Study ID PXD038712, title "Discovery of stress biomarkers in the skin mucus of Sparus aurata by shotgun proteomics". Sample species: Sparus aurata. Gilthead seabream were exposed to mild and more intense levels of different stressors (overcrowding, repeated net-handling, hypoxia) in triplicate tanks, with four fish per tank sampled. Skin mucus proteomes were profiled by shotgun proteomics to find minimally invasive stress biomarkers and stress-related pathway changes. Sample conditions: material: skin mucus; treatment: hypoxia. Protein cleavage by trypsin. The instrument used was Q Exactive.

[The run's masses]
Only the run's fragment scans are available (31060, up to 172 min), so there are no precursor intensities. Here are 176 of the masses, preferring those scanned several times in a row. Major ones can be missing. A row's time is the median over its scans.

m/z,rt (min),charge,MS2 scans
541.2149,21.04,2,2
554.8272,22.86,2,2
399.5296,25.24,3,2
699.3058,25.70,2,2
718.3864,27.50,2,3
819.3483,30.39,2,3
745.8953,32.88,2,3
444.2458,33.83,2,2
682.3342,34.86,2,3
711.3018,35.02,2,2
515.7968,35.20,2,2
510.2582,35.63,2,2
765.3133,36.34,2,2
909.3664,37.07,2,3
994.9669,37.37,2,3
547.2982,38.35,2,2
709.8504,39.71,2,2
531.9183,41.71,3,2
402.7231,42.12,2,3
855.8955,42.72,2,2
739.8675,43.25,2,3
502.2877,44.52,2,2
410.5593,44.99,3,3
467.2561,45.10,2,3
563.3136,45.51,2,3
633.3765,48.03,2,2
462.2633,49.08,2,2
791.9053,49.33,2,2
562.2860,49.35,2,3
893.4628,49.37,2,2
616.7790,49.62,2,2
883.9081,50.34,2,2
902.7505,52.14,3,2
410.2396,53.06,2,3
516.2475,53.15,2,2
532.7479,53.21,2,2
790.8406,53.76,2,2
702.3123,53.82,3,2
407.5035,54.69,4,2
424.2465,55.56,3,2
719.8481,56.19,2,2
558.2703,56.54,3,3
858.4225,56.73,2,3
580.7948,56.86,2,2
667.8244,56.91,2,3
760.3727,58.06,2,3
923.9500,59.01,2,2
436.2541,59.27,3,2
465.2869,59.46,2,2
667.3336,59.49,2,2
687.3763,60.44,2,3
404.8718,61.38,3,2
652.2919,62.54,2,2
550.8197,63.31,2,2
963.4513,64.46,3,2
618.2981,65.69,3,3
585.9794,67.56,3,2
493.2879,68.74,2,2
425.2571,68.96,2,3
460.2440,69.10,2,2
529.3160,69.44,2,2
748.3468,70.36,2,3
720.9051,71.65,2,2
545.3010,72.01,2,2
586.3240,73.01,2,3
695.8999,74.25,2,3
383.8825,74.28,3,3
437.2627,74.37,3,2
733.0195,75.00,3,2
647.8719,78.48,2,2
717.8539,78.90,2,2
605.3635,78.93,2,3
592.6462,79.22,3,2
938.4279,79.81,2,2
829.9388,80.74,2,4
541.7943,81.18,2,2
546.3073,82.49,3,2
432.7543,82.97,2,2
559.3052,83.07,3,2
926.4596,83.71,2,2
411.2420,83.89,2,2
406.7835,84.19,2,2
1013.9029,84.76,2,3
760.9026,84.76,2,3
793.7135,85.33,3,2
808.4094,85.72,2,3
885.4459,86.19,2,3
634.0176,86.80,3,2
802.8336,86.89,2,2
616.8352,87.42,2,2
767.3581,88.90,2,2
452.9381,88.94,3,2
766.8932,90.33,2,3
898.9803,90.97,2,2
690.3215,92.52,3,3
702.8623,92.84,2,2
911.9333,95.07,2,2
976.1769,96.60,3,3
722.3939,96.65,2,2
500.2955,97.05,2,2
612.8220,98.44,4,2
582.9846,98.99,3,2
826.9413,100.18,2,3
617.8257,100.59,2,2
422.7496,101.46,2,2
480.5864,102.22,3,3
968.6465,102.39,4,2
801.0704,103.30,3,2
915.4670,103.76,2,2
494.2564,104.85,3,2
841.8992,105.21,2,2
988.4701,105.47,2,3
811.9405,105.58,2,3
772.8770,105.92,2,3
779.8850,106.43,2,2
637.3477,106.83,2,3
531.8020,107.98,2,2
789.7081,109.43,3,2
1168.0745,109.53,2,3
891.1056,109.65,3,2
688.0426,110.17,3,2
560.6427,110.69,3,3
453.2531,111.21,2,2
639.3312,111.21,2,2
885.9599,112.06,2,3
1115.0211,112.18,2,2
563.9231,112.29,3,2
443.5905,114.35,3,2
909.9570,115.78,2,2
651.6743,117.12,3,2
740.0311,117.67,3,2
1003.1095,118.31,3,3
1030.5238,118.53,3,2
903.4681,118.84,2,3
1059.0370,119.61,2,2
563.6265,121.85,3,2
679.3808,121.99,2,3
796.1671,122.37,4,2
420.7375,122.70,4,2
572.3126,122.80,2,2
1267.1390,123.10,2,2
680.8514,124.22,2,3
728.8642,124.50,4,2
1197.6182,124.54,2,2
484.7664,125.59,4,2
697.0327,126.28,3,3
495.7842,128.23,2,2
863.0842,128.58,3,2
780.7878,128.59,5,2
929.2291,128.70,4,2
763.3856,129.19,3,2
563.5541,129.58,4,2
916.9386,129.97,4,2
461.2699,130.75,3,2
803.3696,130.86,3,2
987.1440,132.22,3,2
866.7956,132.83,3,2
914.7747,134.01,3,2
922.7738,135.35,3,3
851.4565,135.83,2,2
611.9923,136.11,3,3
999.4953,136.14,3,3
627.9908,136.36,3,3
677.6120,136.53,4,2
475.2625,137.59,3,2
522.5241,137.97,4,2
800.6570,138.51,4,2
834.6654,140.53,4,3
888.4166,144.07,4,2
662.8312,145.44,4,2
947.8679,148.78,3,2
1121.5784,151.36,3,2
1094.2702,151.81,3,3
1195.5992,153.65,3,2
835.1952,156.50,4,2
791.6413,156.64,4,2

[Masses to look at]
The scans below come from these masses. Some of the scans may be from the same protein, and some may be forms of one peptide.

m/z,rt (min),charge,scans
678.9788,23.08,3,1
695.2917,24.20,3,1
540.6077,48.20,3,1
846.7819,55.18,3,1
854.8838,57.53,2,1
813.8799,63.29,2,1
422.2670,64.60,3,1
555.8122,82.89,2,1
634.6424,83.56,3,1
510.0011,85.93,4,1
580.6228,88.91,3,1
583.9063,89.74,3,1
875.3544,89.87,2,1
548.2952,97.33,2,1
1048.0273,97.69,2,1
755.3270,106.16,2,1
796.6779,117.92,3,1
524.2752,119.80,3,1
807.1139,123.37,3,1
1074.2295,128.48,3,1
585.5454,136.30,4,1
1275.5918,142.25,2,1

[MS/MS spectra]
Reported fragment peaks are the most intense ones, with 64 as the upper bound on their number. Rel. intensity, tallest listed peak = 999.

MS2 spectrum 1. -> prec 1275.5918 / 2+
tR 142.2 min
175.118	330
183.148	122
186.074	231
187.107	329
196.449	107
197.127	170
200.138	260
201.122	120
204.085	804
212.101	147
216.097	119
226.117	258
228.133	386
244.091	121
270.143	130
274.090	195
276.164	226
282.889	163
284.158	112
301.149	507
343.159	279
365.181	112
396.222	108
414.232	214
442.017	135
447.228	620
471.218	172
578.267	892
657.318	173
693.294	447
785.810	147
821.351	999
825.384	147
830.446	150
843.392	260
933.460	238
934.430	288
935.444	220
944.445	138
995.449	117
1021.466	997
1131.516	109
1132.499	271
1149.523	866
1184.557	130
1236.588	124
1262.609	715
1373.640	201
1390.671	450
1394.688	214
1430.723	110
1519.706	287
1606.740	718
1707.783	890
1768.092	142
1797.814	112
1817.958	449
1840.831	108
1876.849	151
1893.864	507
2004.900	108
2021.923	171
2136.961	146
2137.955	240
Hits:
1) SVNLDQWTSEQIQSIQDMGNTR, 0.90
Ions assigned: 175.12 = y_1, 187.11 = b_2, 200.14 = internal NL-CO, 201.12 = internal SI, 216.10 = internal QS, 228.13 = internal NL, 244.09 = internal DQ, 276.16 = y_2, 301.15 = b_3, 343.16 = internal NLD, 396.22 = b_4-H2O, 414.23 = b_4, 447.23 = y_4, 471.22 = internal NLDQ, 578.27 = y_5, 657.32 = b_6, 693.29 = y_6, 821.35 = y_7, 825.38 = b_7-H2O, 843.39 = b_7, 934.43 = y_8, 944.45 = b_8, 1021.47 = y_9, 1131.52 = y_10-H2O, 1132.50 = y_10-NH3, 1149.52 = y_10, 1262.61 = y_11, 1373.64 = y_12-NH3, 1390.67 = y_12, 1519.71 = y_13, 1606.74 = y_14, 1707.78 = y_15, 1876.85 = y_16-NH3, 1893.86 = y_16, 2004.90 = y_17-NH3, 2021.92 = y_17, 2136.96 = y_18, 2137.96 = y_18 M+1

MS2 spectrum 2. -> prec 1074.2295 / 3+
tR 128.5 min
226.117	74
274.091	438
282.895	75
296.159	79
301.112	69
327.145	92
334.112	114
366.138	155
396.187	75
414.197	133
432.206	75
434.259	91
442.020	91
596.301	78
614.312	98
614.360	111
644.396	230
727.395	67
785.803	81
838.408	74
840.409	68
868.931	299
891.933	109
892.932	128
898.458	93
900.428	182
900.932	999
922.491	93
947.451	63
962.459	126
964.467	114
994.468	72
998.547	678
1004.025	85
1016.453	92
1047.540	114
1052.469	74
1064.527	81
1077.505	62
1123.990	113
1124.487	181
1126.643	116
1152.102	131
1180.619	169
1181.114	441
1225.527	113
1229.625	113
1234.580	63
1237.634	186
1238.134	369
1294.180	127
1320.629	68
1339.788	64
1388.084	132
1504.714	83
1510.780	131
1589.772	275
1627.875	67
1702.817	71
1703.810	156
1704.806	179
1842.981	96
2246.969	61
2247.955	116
Hits:
1) TVSGSSLLNGPLSYSQSSDVIKPQEPLSSLK via the M+2 peak, 0.75
2) TVSGSSLLN[Deamidated]GPLSYSQSSDVIKPQEPLSSLK via the M+1 peak, 0.15
Deamidation and a 13C precursor both add about 1 Da.
Ions assigned for the leading candidate: 414.20 = b_5-H2O, 432.21 = b_5, 434.26 = y_4, 614.31 = b_7-H2O, 644.40 = y_6, 727.40 = b_8-H2O, 898.46 = b_10-H2O, 998.55 = y_9, 1126.64 = y_10, 1152.10 = y_21^2+, 1180.62 = y_22^2+, 1181.11 = y_22^2+ M+1, 1237.63 = y_23^2+, 1238.13 = y_23^2+ M+1, 1294.18 = y_24^2+, 1627.88 = y_15, 1842.98 = y_17

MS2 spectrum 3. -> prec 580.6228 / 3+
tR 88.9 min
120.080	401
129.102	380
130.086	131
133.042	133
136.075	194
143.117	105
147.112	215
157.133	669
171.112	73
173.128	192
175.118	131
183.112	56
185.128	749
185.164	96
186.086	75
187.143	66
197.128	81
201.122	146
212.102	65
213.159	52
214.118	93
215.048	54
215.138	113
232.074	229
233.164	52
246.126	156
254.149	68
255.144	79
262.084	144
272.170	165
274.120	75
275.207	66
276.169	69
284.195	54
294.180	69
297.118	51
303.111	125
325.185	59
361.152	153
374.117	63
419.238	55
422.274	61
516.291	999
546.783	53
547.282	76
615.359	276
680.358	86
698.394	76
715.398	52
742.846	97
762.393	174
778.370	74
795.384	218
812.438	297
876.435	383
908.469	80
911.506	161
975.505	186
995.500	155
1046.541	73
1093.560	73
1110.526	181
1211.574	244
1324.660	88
Hits:
1) LAAC[Carbamidomethyl]LTDSIDEEFKK, 0.99
Ions assigned: 120.08 = imm(F), 129.10 = y_1-H2O, 130.09 = y_1-NH3, 133.04 = imm(C(cam)), 147.11 = y_1, 157.13 = a_2, 185.13 = b_2, 275.21 = y_2, 303.11 = internal AAC[Carbamidomethyl], 374.12 = internal DEE, 422.27 = y_3, 680.36 = y_5, 742.85 = y_12^2+, 778.37 = y_13^2+, 795.38 = y_6, 908.47 = y_7, 995.50 = y_8, 1110.53 = y_9, 1211.57 = y_10, 1324.66 = y_11

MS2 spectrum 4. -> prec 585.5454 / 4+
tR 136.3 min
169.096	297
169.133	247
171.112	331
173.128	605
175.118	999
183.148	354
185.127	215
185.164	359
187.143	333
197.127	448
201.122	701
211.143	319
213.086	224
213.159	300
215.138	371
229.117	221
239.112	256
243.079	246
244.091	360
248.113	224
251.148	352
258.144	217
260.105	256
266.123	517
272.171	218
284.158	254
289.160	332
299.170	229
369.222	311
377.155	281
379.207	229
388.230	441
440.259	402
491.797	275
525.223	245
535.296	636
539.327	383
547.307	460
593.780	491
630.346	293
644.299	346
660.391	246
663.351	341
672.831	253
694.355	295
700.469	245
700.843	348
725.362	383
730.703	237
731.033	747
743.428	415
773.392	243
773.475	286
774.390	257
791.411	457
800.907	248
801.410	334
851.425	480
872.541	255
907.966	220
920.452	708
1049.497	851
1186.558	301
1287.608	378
Hits:
1) MQGAHLTSIITHEEQQFVNR, 0.99
Ions assigned: 175.12 = y_1, 243.08 = b_2-NH3, 260.11 = b_2, 266.12 = internal GAH, 289.16 = y_2, 379.21 = internal GAHL, 388.23 = y_3, 525.22 = b_5, 535.30 = y_4, 593.78 = y_9^2+, 644.30 = y_10^2+, 663.35 = y_5, 700.84 = y_11^2+, 774.39 = y_6-NH3, 791.41 = y_6, 800.91 = y_13^2+, 801.41 = y_13^2+ M+1, 851.43 = y_14^2+, 907.97 = y_15^2+, 920.45 = y_7, 1049.50 = y_8, 1186.56 = y_9, 1287.61 = y_10

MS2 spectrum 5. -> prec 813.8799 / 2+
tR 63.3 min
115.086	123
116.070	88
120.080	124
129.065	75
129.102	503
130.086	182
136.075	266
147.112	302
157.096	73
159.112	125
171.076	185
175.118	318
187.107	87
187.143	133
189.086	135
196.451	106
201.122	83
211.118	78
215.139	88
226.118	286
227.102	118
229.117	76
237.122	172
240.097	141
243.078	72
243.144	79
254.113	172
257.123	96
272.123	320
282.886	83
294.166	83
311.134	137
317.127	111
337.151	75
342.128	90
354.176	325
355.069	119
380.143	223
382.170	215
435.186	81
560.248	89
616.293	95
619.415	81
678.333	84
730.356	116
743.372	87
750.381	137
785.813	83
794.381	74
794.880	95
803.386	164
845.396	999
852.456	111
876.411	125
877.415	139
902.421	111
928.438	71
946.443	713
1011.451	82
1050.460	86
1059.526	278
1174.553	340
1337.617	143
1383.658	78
Hits:
1) STTYDITPEETVDR, 0.99
Ions assigned: 136.08 = imm(Y), 171.08 = b_2-H2O, 175.12 = y_1, 189.09 = b_2, 272.12 = b_3-H2O, 380.14 = internal TYD, 435.19 = b_4-H2O, 845.40 = y_7, 928.44 = y_8-H2O, 946.44 = y_8, 1059.53 = y_9, 1174.55 = y_10

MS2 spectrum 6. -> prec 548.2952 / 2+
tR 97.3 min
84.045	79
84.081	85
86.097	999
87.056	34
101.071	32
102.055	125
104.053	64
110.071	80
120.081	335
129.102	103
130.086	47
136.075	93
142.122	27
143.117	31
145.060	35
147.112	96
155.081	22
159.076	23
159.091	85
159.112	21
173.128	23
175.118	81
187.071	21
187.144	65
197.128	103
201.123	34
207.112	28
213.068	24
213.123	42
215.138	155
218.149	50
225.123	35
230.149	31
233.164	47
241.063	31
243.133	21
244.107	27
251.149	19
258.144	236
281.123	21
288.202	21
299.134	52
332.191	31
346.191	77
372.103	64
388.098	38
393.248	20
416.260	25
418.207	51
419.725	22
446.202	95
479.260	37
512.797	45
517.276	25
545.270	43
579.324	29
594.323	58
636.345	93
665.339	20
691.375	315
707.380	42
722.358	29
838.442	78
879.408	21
Hits:
1) SGLFPSNFVK, 0.99
Ions assigned: 84.08 = imm(K-NH3), 86.10 = imm(L/I), 87.06 = imm(N), 120.08 = imm(F), 129.10 = y_1-H2O, 130.09 = y_1-NH3, 145.06 = b_2, 147.11 = y_1, 230.15 = a_3, 258.14 = b_3, 281.12 = internal PSN-H2O, 299.13 = internal PSN, 346.19 = y_6^2+, 393.25 = y_3, 419.73 = y_7^2+, 446.20 = internal FPSN, 545.27 = internal PSNFV, 594.32 = y_5, 691.38 = y_6, 838.44 = y_7

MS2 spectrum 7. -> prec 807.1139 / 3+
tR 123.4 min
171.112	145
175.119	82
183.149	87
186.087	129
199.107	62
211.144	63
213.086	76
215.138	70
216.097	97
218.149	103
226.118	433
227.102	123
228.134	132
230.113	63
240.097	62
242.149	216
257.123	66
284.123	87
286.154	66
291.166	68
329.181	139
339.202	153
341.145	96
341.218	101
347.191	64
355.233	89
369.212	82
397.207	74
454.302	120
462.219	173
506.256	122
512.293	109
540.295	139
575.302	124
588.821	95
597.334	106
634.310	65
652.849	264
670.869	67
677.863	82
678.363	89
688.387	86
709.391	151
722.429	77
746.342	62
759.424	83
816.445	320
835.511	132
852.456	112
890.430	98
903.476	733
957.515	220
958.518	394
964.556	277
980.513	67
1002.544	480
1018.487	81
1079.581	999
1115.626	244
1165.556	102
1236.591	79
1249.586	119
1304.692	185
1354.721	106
Hits:
1) VQQRPLLEDPQLVSGALIDEAK, 0.99
Ions assigned: 183.15 = internal PL-CO, 211.14 = internal PL, 213.09 = internal DP, 216.10 = internal SGA, 218.15 = y_2, 226.12 = internal PQ, 228.13 = b_2, 242.15 = internal QL, 257.12 = internal QQ, 329.18 = y_3-H2O, 339.20 = internal PQL, 341.15 = internal DPQ, 341.22 = internal QLV, 347.19 = y_3, 355.23 = internal GALI, 462.22 = y_4, 512.29 = b_4, 540.30 = b_9^2+, 575.30 = y_5, 588.82 = b_10^2+, 652.85 = b_11^2+, 670.87 = y_13^2+, 688.39 = y_6, 709.39 = b_12^2+, 722.43 = b_6, 759.42 = y_7, 816.45 = y_8, 835.51 = b_7, 903.48 = y_9, 964.56 = b_8, 1002.54 = y_10, 1079.58 = b_9, 1115.63 = y_11, 1304.69 = b_11

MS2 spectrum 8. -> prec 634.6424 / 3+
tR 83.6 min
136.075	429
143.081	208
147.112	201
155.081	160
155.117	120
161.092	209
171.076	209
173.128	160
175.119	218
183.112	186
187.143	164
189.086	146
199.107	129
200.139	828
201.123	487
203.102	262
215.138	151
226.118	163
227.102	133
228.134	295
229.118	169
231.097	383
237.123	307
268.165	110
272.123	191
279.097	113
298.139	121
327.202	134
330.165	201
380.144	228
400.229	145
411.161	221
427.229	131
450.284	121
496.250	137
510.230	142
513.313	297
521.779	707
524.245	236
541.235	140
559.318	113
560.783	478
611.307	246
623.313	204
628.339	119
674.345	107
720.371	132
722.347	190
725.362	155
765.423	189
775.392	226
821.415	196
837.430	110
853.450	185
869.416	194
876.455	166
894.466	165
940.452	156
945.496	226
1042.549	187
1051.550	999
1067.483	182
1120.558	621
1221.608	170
Against scan 5, this peptide measures about 275.16 Da heavier. Shared peaks include that scan's b_2. Moved by the same mass: scan 5's y_1 to 450.28 (y_3 here), y_7 to 1120.56 (y_9 here), y_8 to 1221.61 (y_10 here).
Hits:
1) STTYDITPEETVDRFK, 0.99
Ions assigned: 136.08 = imm(Y), 147.11 = y_1, 161.09 = a_2, 171.08 = b_2-H2O, 189.09 = b_2, 272.12 = b_3-H2O, 330.17 = internal DIT, 380.14 = internal TYD, 450.28 = y_3, 560.78 = y_9^2+, 611.31 = y_10^2+, 725.36 = y_12^2+, 765.42 = y_6, 876.46 = y_7-H2O, 894.47 = y_7, 1120.56 = y_9, 1221.61 = y_10

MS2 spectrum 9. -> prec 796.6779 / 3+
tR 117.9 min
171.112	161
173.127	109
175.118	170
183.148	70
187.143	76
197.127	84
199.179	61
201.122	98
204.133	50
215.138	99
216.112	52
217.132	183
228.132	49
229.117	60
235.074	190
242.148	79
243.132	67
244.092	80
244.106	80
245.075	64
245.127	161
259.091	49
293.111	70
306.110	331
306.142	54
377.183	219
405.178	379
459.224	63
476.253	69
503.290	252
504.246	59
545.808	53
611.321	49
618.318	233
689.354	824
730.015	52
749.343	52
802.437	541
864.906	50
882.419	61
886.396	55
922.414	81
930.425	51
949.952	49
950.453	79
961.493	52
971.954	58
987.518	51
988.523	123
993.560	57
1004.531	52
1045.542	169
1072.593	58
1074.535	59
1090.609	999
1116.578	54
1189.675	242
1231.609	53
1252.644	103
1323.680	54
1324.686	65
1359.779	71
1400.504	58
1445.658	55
Hits:
1) AAYEDGFDQC[Carbamidomethyl]DAGWIADQTVR, 0.99
Ions assigned: 175.12 = y_1, 244.09 = internal DAG, 306.14 = b_3, 503.29 = y_4, 618.32 = y_5, 689.35 = y_6, 802.44 = y_7, 988.52 = y_8, 1045.54 = y_9, 1116.58 = y_10, 1231.61 = y_11, 1400.50 = b_13

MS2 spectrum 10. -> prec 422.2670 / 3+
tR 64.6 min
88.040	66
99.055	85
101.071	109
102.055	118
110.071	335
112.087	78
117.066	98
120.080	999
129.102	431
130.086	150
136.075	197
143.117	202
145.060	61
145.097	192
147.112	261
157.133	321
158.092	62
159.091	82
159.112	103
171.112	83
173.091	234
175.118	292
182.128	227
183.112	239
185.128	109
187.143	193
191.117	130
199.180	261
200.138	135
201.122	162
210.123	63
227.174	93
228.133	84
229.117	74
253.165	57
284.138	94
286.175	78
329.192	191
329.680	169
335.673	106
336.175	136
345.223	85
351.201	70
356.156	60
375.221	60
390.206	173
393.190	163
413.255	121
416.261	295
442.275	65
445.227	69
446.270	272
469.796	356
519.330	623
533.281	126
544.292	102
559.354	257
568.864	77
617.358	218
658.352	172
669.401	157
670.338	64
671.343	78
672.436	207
Hits:
1) QVVIRPGAVLGR, 0.98
Ions assigned: 101.07 = a_1, 112.09 = imm(R-NH3), 158.09 = y_1-NH3, 175.12 = y_1, 200.14 = a_2, 210.12 = b_2-H2O, 228.13 = b_2, 345.22 = y_3, 413.26 = y_8^2+, 416.26 = p-H2O^3+, 469.80 = y_9^2+, 519.33 = y_10^2+, 568.86 = y_11^2+, 669.40 = y_7

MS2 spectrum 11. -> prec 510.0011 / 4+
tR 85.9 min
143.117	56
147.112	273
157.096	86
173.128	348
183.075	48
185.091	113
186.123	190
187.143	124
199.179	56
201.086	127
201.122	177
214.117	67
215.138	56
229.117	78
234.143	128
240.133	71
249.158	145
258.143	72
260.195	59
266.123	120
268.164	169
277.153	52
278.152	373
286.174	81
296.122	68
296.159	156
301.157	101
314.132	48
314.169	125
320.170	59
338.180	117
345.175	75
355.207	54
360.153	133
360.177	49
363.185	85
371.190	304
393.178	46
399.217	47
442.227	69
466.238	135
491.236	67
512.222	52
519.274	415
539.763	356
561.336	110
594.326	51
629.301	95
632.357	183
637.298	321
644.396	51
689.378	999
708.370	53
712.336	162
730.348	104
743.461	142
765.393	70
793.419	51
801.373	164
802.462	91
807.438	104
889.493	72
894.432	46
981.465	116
Hits: no confident match

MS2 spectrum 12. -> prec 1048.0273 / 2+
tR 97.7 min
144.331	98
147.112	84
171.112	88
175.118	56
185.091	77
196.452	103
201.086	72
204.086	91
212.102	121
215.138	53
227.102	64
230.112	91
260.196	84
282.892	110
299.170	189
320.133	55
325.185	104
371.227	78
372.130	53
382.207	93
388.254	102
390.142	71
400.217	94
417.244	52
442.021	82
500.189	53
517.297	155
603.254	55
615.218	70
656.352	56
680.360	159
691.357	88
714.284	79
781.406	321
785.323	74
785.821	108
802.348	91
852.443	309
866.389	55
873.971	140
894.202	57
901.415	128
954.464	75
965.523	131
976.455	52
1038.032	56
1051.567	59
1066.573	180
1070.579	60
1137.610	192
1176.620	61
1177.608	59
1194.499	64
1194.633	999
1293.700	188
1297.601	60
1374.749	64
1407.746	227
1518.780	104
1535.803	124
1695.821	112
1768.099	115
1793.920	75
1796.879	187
Hits:
1) AVQTC[Carbamidomethyl]QNVGATIATYEQLK, 0.99
Ions assigned: 147.11 = y_1, 171.11 = b_2, 212.10 = internal QT-H2O, 215.14 = internal TI, 230.11 = internal QT, 260.20 = y_2, 299.17 = b_3, 371.23 = y_3-NH3, 372.13 = internal QTC[Carbamidomethyl]-H2O, 382.21 = b_4-H2O, 388.25 = y_3, 390.14 = internal QTC[Carbamidomethyl], 400.22 = b_4, 517.30 = y_4, 680.36 = y_5, 781.41 = y_6, 785.32 = b_7-NH3, 802.35 = b_7, 852.44 = y_7, 901.42 = b_8, 954.46 = y_17-NH3^2+, 965.52 = y_8, 1066.57 = y_9, 1137.61 = y_10, 1176.62 = y_11-H2O, 1177.61 = y_11-NH3, 1194.63 = y_11, 1293.70 = y_12, 1407.75 = y_13, 1518.78 = y_14-NH3, 1535.80 = y_14, 1695.82 = y_15, 1796.88 = y_16

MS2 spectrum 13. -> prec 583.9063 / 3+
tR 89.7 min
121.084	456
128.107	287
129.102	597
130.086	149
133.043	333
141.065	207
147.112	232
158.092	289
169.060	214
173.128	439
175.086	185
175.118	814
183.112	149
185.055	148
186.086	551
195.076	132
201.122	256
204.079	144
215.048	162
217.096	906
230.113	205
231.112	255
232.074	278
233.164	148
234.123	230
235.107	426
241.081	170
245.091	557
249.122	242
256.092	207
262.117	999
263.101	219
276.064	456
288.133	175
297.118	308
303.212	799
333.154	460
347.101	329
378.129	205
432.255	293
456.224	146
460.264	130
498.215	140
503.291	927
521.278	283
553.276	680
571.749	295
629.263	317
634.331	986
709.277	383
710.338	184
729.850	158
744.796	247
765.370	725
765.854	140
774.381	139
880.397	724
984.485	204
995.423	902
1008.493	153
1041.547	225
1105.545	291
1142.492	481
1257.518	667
Hits:
1) FNAC[Carbamidomethyl]DFDDMMAEKR, 0.99
Ions assigned: 133.04 = imm(C(cam)), 158.09 = y_1-NH3, 175.12 = y_1, 186.09 = internal NA, 204.08 = internal AC[Carbamidomethyl]-CO, 232.07 = internal AC[Carbamidomethyl], 234.12 = a_2, 235.11 = internal DF-CO, 245.09 = b_2-NH3, 262.12 = b_2, 263.10 = internal DF, 276.06 = internal C[Carbamidomethyl]D, 303.21 = y_2, 333.15 = b_3, 347.10 = internal AC[Carbamidomethyl]D, 378.13 = internal DFD, 432.26 = y_3, 498.22 = y_8^2+, 503.29 = y_4, 571.75 = y_9^2+, 629.26 = y_10^2+, 634.33 = y_5, 709.28 = y_11^2+, 744.80 = y_12^2+, 765.37 = y_6, 880.40 = y_7, 995.42 = y_8, 1142.49 = y_9, 1257.52 = y_10

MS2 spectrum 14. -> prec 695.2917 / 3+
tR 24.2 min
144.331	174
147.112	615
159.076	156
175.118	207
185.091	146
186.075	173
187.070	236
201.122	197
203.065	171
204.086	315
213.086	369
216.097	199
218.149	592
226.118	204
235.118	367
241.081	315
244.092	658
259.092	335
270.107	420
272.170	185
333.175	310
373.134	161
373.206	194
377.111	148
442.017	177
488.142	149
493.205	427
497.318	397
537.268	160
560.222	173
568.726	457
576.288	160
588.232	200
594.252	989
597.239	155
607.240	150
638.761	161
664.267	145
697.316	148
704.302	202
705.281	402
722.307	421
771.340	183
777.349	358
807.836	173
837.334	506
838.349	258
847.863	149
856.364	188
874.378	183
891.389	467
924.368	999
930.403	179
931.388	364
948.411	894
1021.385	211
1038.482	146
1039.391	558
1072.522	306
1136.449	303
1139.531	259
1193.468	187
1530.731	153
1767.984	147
Hits:
1) GGEEPHGLNGPDSDQTC[Carbamidomethyl]DAK, 0.99
Ions assigned: 147.11 = y_1, 159.08 = internal GE-CO, 185.09 = internal PD-CO, 187.07 = internal GE, 201.12 = y_2-NH3, 203.07 = internal DS, 213.09 = internal PD, 216.10 = a_3, 218.15 = y_2, 235.12 = internal PH, 241.08 = internal EE-H2O, 244.09 = b_3, 259.09 = internal EE, 270.11 = internal GPD, 333.18 = y_3, 373.13 = b_4, 377.11 = internal TC[Carbamidomethyl]D, 493.21 = y_4, 568.73 = y_10^2+, 576.29 = internal PHGLNG, 588.23 = y_11-H2O^2+, 594.25 = y_5, 597.24 = y_11^2+, 607.24 = b_6, 664.27 = b_7, 704.30 = y_6-H2O, 705.28 = y_6-NH3, 722.31 = y_6, 777.35 = b_8, 807.84 = y_15^2+, 837.33 = y_7, 847.86 = y_16-NH3^2+, 856.36 = y_16^2+, 891.39 = b_9, 924.37 = y_8, 930.40 = b_10-H2O, 931.39 = b_10-NH3, 948.41 = b_10, 1021.39 = y_9-H2O, 1039.39 = y_9, 1136.45 = y_10, 1193.47 = y_11

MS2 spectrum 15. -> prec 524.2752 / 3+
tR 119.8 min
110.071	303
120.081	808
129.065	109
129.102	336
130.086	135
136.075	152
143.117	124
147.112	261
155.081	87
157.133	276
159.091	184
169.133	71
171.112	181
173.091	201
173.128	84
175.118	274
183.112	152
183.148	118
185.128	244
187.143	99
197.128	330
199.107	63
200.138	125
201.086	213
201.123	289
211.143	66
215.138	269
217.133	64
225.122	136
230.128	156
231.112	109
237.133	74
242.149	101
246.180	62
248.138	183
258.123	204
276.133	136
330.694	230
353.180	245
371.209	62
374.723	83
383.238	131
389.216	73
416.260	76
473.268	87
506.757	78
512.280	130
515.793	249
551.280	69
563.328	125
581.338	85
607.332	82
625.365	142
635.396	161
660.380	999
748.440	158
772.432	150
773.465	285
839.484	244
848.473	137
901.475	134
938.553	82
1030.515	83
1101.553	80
Hits:
1) ELQVAEEFLEHVK, 0.99
Ions assigned: 110.07 = imm(H), 120.08 = imm(F), 129.10 = y_1-H2O, 130.09 = y_1-NH3, 147.11 = y_1, 215.14 = a_2, 225.12 = b_2-H2O, 246.18 = y_2, 353.18 = b_3-H2O, 383.24 = y_3, 506.76 = y_8-H2O^2+, 512.28 = y_4, 551.28 = y_9^2+, 625.37 = y_5, 772.43 = y_6, 901.48 = y_7, 1030.52 = y_8, 1101.55 = y_9

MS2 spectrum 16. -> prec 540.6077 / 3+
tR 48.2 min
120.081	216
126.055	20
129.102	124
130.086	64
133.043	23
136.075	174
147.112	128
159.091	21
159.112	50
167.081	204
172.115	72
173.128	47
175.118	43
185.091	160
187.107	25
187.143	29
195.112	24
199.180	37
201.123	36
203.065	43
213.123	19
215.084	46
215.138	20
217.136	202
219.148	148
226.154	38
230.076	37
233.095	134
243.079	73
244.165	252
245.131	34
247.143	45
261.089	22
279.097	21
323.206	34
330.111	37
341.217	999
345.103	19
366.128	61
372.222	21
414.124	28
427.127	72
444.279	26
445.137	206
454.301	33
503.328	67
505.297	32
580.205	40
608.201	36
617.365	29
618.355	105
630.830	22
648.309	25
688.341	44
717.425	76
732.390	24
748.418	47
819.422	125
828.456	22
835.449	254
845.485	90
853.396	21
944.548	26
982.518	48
Hits:
1) MLDNDSVQVDSIRK, 0.99
Ions assigned: 129.10 = y_1-H2O, 130.09 = y_1-NH3, 147.11 = y_1, 217.14 = a_2, 245.13 = b_2, 503.33 = y_4, 618.36 = y_5, 630.83 = y_11^2+, 688.34 = y_12^2+, 717.43 = y_6, 828.46 = y_7-NH3, 845.49 = y_7, 944.55 = y_8
Apparently also in the isolation window: VFSGSVSTGLK, charge 2, m/z 541.30; its peaks: 247.14 = b_2, 505.30 = y_5, 748.42 = y_8, 835.45 = y_9, 982.52 = y_10

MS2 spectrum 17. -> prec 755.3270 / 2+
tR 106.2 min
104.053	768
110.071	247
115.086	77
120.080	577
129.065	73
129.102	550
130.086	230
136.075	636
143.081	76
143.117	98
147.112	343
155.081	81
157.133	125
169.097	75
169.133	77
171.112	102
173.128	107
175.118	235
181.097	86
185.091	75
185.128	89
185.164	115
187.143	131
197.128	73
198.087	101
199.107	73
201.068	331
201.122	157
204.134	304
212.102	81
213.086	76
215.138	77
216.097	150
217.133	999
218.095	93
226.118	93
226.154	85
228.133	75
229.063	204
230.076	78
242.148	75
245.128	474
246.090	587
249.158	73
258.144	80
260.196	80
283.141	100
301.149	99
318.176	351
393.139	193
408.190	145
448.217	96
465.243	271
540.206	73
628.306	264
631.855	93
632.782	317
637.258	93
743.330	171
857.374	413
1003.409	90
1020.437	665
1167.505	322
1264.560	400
Hits:
1) MNPFYNDYFNGK, 0.99
Ions assigned: 104.05 = imm(M), 120.08 = imm(F), 129.10 = y_1-H2O, 130.09 = y_1-NH3, 136.08 = imm(Y), 147.11 = y_1, 204.13 = y_2, 212.10 = internal NP, 217.13 = internal PF-CO, 218.10 = a_2, 229.06 = b_2-NH3, 230.08 = internal ND, 245.13 = internal PF, 246.09 = b_2, 301.15 = y_3-NH3, 318.18 = y_3, 393.14 = internal YND, 408.19 = internal PFY, 448.22 = y_4-NH3, 465.24 = y_4, 540.21 = internal FYND, 628.31 = y_5, 632.78 = y_10^2+, 637.26 = internal PFYND, 743.33 = y_6, 857.37 = y_7, 1003.41 = y_8-NH3, 1020.44 = y_8, 1167.51 = y_9, 1264.56 = y_10

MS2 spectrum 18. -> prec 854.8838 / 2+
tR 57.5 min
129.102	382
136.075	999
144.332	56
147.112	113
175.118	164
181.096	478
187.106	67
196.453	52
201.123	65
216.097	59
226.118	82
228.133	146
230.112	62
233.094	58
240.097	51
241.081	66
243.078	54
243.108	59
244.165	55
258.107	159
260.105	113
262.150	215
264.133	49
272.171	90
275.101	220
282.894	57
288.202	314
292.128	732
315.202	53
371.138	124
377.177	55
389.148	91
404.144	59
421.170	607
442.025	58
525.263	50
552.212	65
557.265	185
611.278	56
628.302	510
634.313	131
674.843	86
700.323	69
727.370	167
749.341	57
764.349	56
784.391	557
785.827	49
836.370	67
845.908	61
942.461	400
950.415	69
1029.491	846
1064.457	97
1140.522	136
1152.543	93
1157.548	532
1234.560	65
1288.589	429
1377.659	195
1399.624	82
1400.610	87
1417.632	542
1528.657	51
Hits: no peptide assigned

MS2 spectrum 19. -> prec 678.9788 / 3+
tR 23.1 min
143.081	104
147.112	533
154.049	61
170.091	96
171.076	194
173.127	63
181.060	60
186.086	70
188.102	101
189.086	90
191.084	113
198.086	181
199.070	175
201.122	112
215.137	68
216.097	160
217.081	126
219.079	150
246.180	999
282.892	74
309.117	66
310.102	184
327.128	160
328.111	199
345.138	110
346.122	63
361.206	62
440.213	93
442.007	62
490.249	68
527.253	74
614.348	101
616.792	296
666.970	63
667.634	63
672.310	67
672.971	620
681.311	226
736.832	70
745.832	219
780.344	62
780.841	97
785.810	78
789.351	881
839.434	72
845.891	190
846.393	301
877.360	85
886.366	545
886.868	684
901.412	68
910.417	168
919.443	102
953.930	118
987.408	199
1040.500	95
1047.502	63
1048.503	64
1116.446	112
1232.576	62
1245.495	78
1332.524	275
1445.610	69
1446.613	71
Hits:
1) QSELSEEGQQSGREEDVK, 0.99
Ions assigned: 147.11 = y_1, 173.13 = internal LS-CO, 186.09 = internal GQ, 188.10 = a_2, 189.09 = internal SE-CO, 198.09 = b_2-H2O, 199.07 = b_2-NH3, 201.12 = internal LS, 216.10 = b_2, 217.08 = internal SE, 246.18 = y_2, 327.13 = b_3-H2O, 328.11 = b_3-NH3, 345.14 = b_3, 346.12 = internal SEE, 361.21 = y_3, 440.21 = b_4-H2O, 490.25 = y_4, 616.79 = y_11^2+, 672.31 = y_12-H2O^2+, 672.97 = p-H2O^3+, 681.31 = y_12^2+, 736.83 = y_13-H2O^2+, 745.83 = y_13^2+, 780.34 = y_14-H2O^2+, 780.84 = y_14-NH3^2+, 789.35 = y_14^2+, 845.89 = y_15^2+, 846.39 = y_15^2+ M+1, 886.37 = b_16-H2O^2+, 886.87 = b_16-NH3^2+, 901.41 = y_16-H2O^2+, 910.42 = y_16^2+, 919.44 = y_8, 953.93 = y_17^2+, 1047.50 = y_9, 1048.50 = y_9 M+1, 1232.58 = y_11

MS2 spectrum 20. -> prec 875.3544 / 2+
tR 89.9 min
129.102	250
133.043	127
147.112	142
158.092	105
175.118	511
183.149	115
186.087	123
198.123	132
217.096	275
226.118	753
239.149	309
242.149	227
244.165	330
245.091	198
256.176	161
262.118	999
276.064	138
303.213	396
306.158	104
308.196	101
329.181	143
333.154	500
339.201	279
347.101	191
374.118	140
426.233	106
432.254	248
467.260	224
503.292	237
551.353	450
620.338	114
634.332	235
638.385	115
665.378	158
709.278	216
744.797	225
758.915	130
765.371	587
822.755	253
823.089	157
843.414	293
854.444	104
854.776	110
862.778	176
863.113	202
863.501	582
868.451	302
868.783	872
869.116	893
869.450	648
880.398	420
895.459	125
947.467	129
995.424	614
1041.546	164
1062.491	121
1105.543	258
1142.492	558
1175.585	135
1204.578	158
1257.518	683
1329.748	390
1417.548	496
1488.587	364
Same neutral mass as scan 13, in a different charge state and at about the same time. Shared peaks include scan 13's y_5, y_6, y_7, y_8, y_9, y_10, y_11^2+ and y_12^2+.
Hits:
1) FNAC[Carbamidomethyl]DFDDMMAEKR, 0.99
Ions assigned: 133.04 = imm(C(cam)), 158.09 = y_1-NH3, 175.12 = y_1, 245.09 = b_2-NH3, 262.12 = b_2, 303.21 = y_2, 329.18 = internal AEK, 333.15 = b_3, 347.10 = internal AC[Carbamidomethyl]D, 432.25 = y_3, 503.29 = y_4, 634.33 = y_5, 709.28 = y_11^2+, 744.80 = y_12^2+, 765.37 = y_6, 880.40 = y_7, 995.42 = y_8, 1142.49 = y_9, 1257.52 = y_10, 1417.55 = y_11, 1488.59 = y_12

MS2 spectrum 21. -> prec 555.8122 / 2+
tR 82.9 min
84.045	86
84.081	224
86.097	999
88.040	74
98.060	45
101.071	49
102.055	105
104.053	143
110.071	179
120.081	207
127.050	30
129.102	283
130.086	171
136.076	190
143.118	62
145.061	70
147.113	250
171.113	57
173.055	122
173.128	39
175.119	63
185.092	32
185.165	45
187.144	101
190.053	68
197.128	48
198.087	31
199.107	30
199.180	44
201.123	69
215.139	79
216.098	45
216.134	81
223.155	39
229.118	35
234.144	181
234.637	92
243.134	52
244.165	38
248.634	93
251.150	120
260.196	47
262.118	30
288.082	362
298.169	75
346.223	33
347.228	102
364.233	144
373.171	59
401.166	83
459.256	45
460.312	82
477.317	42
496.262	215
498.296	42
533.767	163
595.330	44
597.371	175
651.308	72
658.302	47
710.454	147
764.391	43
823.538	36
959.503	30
Hits:
1) DGDIIHILSK, 0.99
Ions assigned: 84.08 = imm(K-NH3), 86.10 = imm(L/I), 88.04 = a_1, 110.07 = imm(H), 129.10 = y_1-H2O, 130.09 = y_1-NH3, 145.06 = a_2, 147.11 = y_1, 173.06 = b_2, 173.13 = internal LS-CO, 201.12 = internal LS, 216.13 = y_2-H2O, 223.16 = internal IH-CO, 229.12 = internal DI, 234.14 = y_2, 251.15 = internal IH, 288.08 = b_3, 347.23 = y_3, 364.23 = internal IIH, 373.17 = a_4, 401.17 = b_4, 460.31 = y_4, 477.32 = internal IIHI, 498.30 = y_9^2+, 597.37 = y_5, 651.31 = b_6, 710.45 = y_6, 764.39 = b_7, 823.54 = y_7

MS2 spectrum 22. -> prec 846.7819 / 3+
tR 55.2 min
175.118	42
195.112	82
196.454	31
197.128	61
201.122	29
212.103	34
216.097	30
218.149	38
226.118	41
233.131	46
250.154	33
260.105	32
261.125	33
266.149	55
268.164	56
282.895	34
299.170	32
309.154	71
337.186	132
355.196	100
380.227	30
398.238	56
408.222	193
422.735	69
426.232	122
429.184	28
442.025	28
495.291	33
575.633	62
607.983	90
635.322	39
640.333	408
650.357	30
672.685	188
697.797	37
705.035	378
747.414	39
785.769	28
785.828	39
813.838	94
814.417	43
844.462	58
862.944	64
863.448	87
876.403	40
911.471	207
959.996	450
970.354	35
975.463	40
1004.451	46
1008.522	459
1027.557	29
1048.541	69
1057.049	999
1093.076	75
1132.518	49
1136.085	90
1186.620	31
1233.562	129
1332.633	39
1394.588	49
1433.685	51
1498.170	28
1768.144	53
Hits:
1) APVSAPPPPPPSRPGMSAPPPPPPSR, 0.90
Ions assigned: 175.12 = y_1, 195.11 = internal PP, 197.13 = internal PV, 250.15 = b_3-H2O, 266.15 = internal APP, 268.16 = b_3, 337.19 = b_4-H2O, 355.20 = b_4, 398.24 = a_5, 408.22 = b_5-H2O, 422.74 = y_8^2+, 426.23 = b_5, 635.32 = y_13-H2O^2+, 650.36 = y_6, 747.41 = y_7, 814.42 = y_16^2+, 844.46 = y_8, 862.94 = y_17^2+, 863.45 = y_17^2+ M+1, 911.47 = y_18^2+, 960.00 = y_19^2+, 1008.52 = y_20^2+, 1048.54 = y_21-NH3^2+, 1057.05 = y_21^2+, 1136.09 = y_23^2+

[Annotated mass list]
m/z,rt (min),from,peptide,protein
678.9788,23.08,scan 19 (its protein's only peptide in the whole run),QSELSEEGQQSGREEDVK,PH and SEC7 domain-containing protein 3-like (A0A671YNU8) (rests on one peptide)
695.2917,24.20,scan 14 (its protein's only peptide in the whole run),GGEEPHGLNGPDSDQTC[Carbamidomethyl]DAK,azi2 (rests on one peptide)
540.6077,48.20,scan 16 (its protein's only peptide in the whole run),MLDNDSVQVDSIRK,CNOT3 (rests on one peptide)
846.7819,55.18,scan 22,APVSAPPPPPPSRPGMSAPPPPPPSR,WASL
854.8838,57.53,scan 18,not assigned,-
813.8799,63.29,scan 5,STTYDITPEETVDR,ISG15 ubiquitin like modifier (A0A671XAJ7)
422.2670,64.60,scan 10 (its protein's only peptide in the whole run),QVVIRPGAVLGR,SDR39U1 (rests on one peptide)
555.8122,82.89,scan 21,DGDIIHILSK,CD2AP
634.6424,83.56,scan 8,STTYDITPEETVDRFK,ISG15 ubiquitin like modifier (A0A671XAJ7)
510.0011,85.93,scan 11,not assigned,-
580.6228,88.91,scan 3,LAAC[Carbamidomethyl]LTDSIDEEFKK,a variant or close relative of Nuclear GTPase SLIP-GC-like (A0A671Y207)
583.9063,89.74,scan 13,FNAC[Carbamidomethyl]DFDDMMAEKR,RPL10L
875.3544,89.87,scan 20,FNAC[Carbamidomethyl]DFDDMMAEKR,RPL10L
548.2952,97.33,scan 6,SGLFPSNFVK,CD2AP
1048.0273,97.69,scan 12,AVQTC[Carbamidomethyl]QNVGATIATYEQLK,Versican core protein (A0A671YAQ8)
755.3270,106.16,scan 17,MNPFYNDYFNGK,Complement component C9 (A0A671XHX8)
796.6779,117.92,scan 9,AAYEDGFDQC[Carbamidomethyl]DAGWIADQTVR,Versican core protein (A0A671YAQ8)
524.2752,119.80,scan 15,ELQVAEEFLEHVK,Complement component C9 (A0A671XHX8)
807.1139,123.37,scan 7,VQQRPLLEDPQLVSGALIDEAK,"Nuclear factor 7, ovary-like (A0A671UH13)"
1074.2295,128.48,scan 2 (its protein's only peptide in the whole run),TVSGSSLLNGPLSYSQSSDVIKPQEPLSSLK via the M+2 peak (uncertain),CNOT3 (rests on one peptide)
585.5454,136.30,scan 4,MQGAHLTSIITHEEQQFVNR,Versican core protein (A0A671YAQ8)
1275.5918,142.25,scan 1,SVNLDQWTSEQIQSIQDMGNTR,SMAP1

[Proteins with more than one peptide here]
- Scans 2 and 16: 2 peptides of CCR4-NOT transcription complex subunit 3 (CNOT3, A0A671XBX2). These scans cover residues 203-216 and 724-754 of its 963 residues.
- Scans 4, 9 and 12: 3 peptides of Versican core protein (A0A671YAQ8). These scans cover residues 164-203 and 454-473 of its 632 residues.
- Scans 5 and 8: 2 peptides of ISG15 ubiquitin like modifier (LOC115581768, A0A671XAJ7). These scans cover residues 92-107 of its 155 residues.
- Scans 6 and 21: 2 peptides of Osteoclast-stimulating factor 1 (CD2AP, A0A671TZT2). These scans cover residues 161-170 and 300-309 of its 650 residues.
- Scans 15 and 17: 2 peptides of Complement component C9 (c9, A0A671XHX8). These scans cover residues 171-182 and 303-315 of its 590 residues.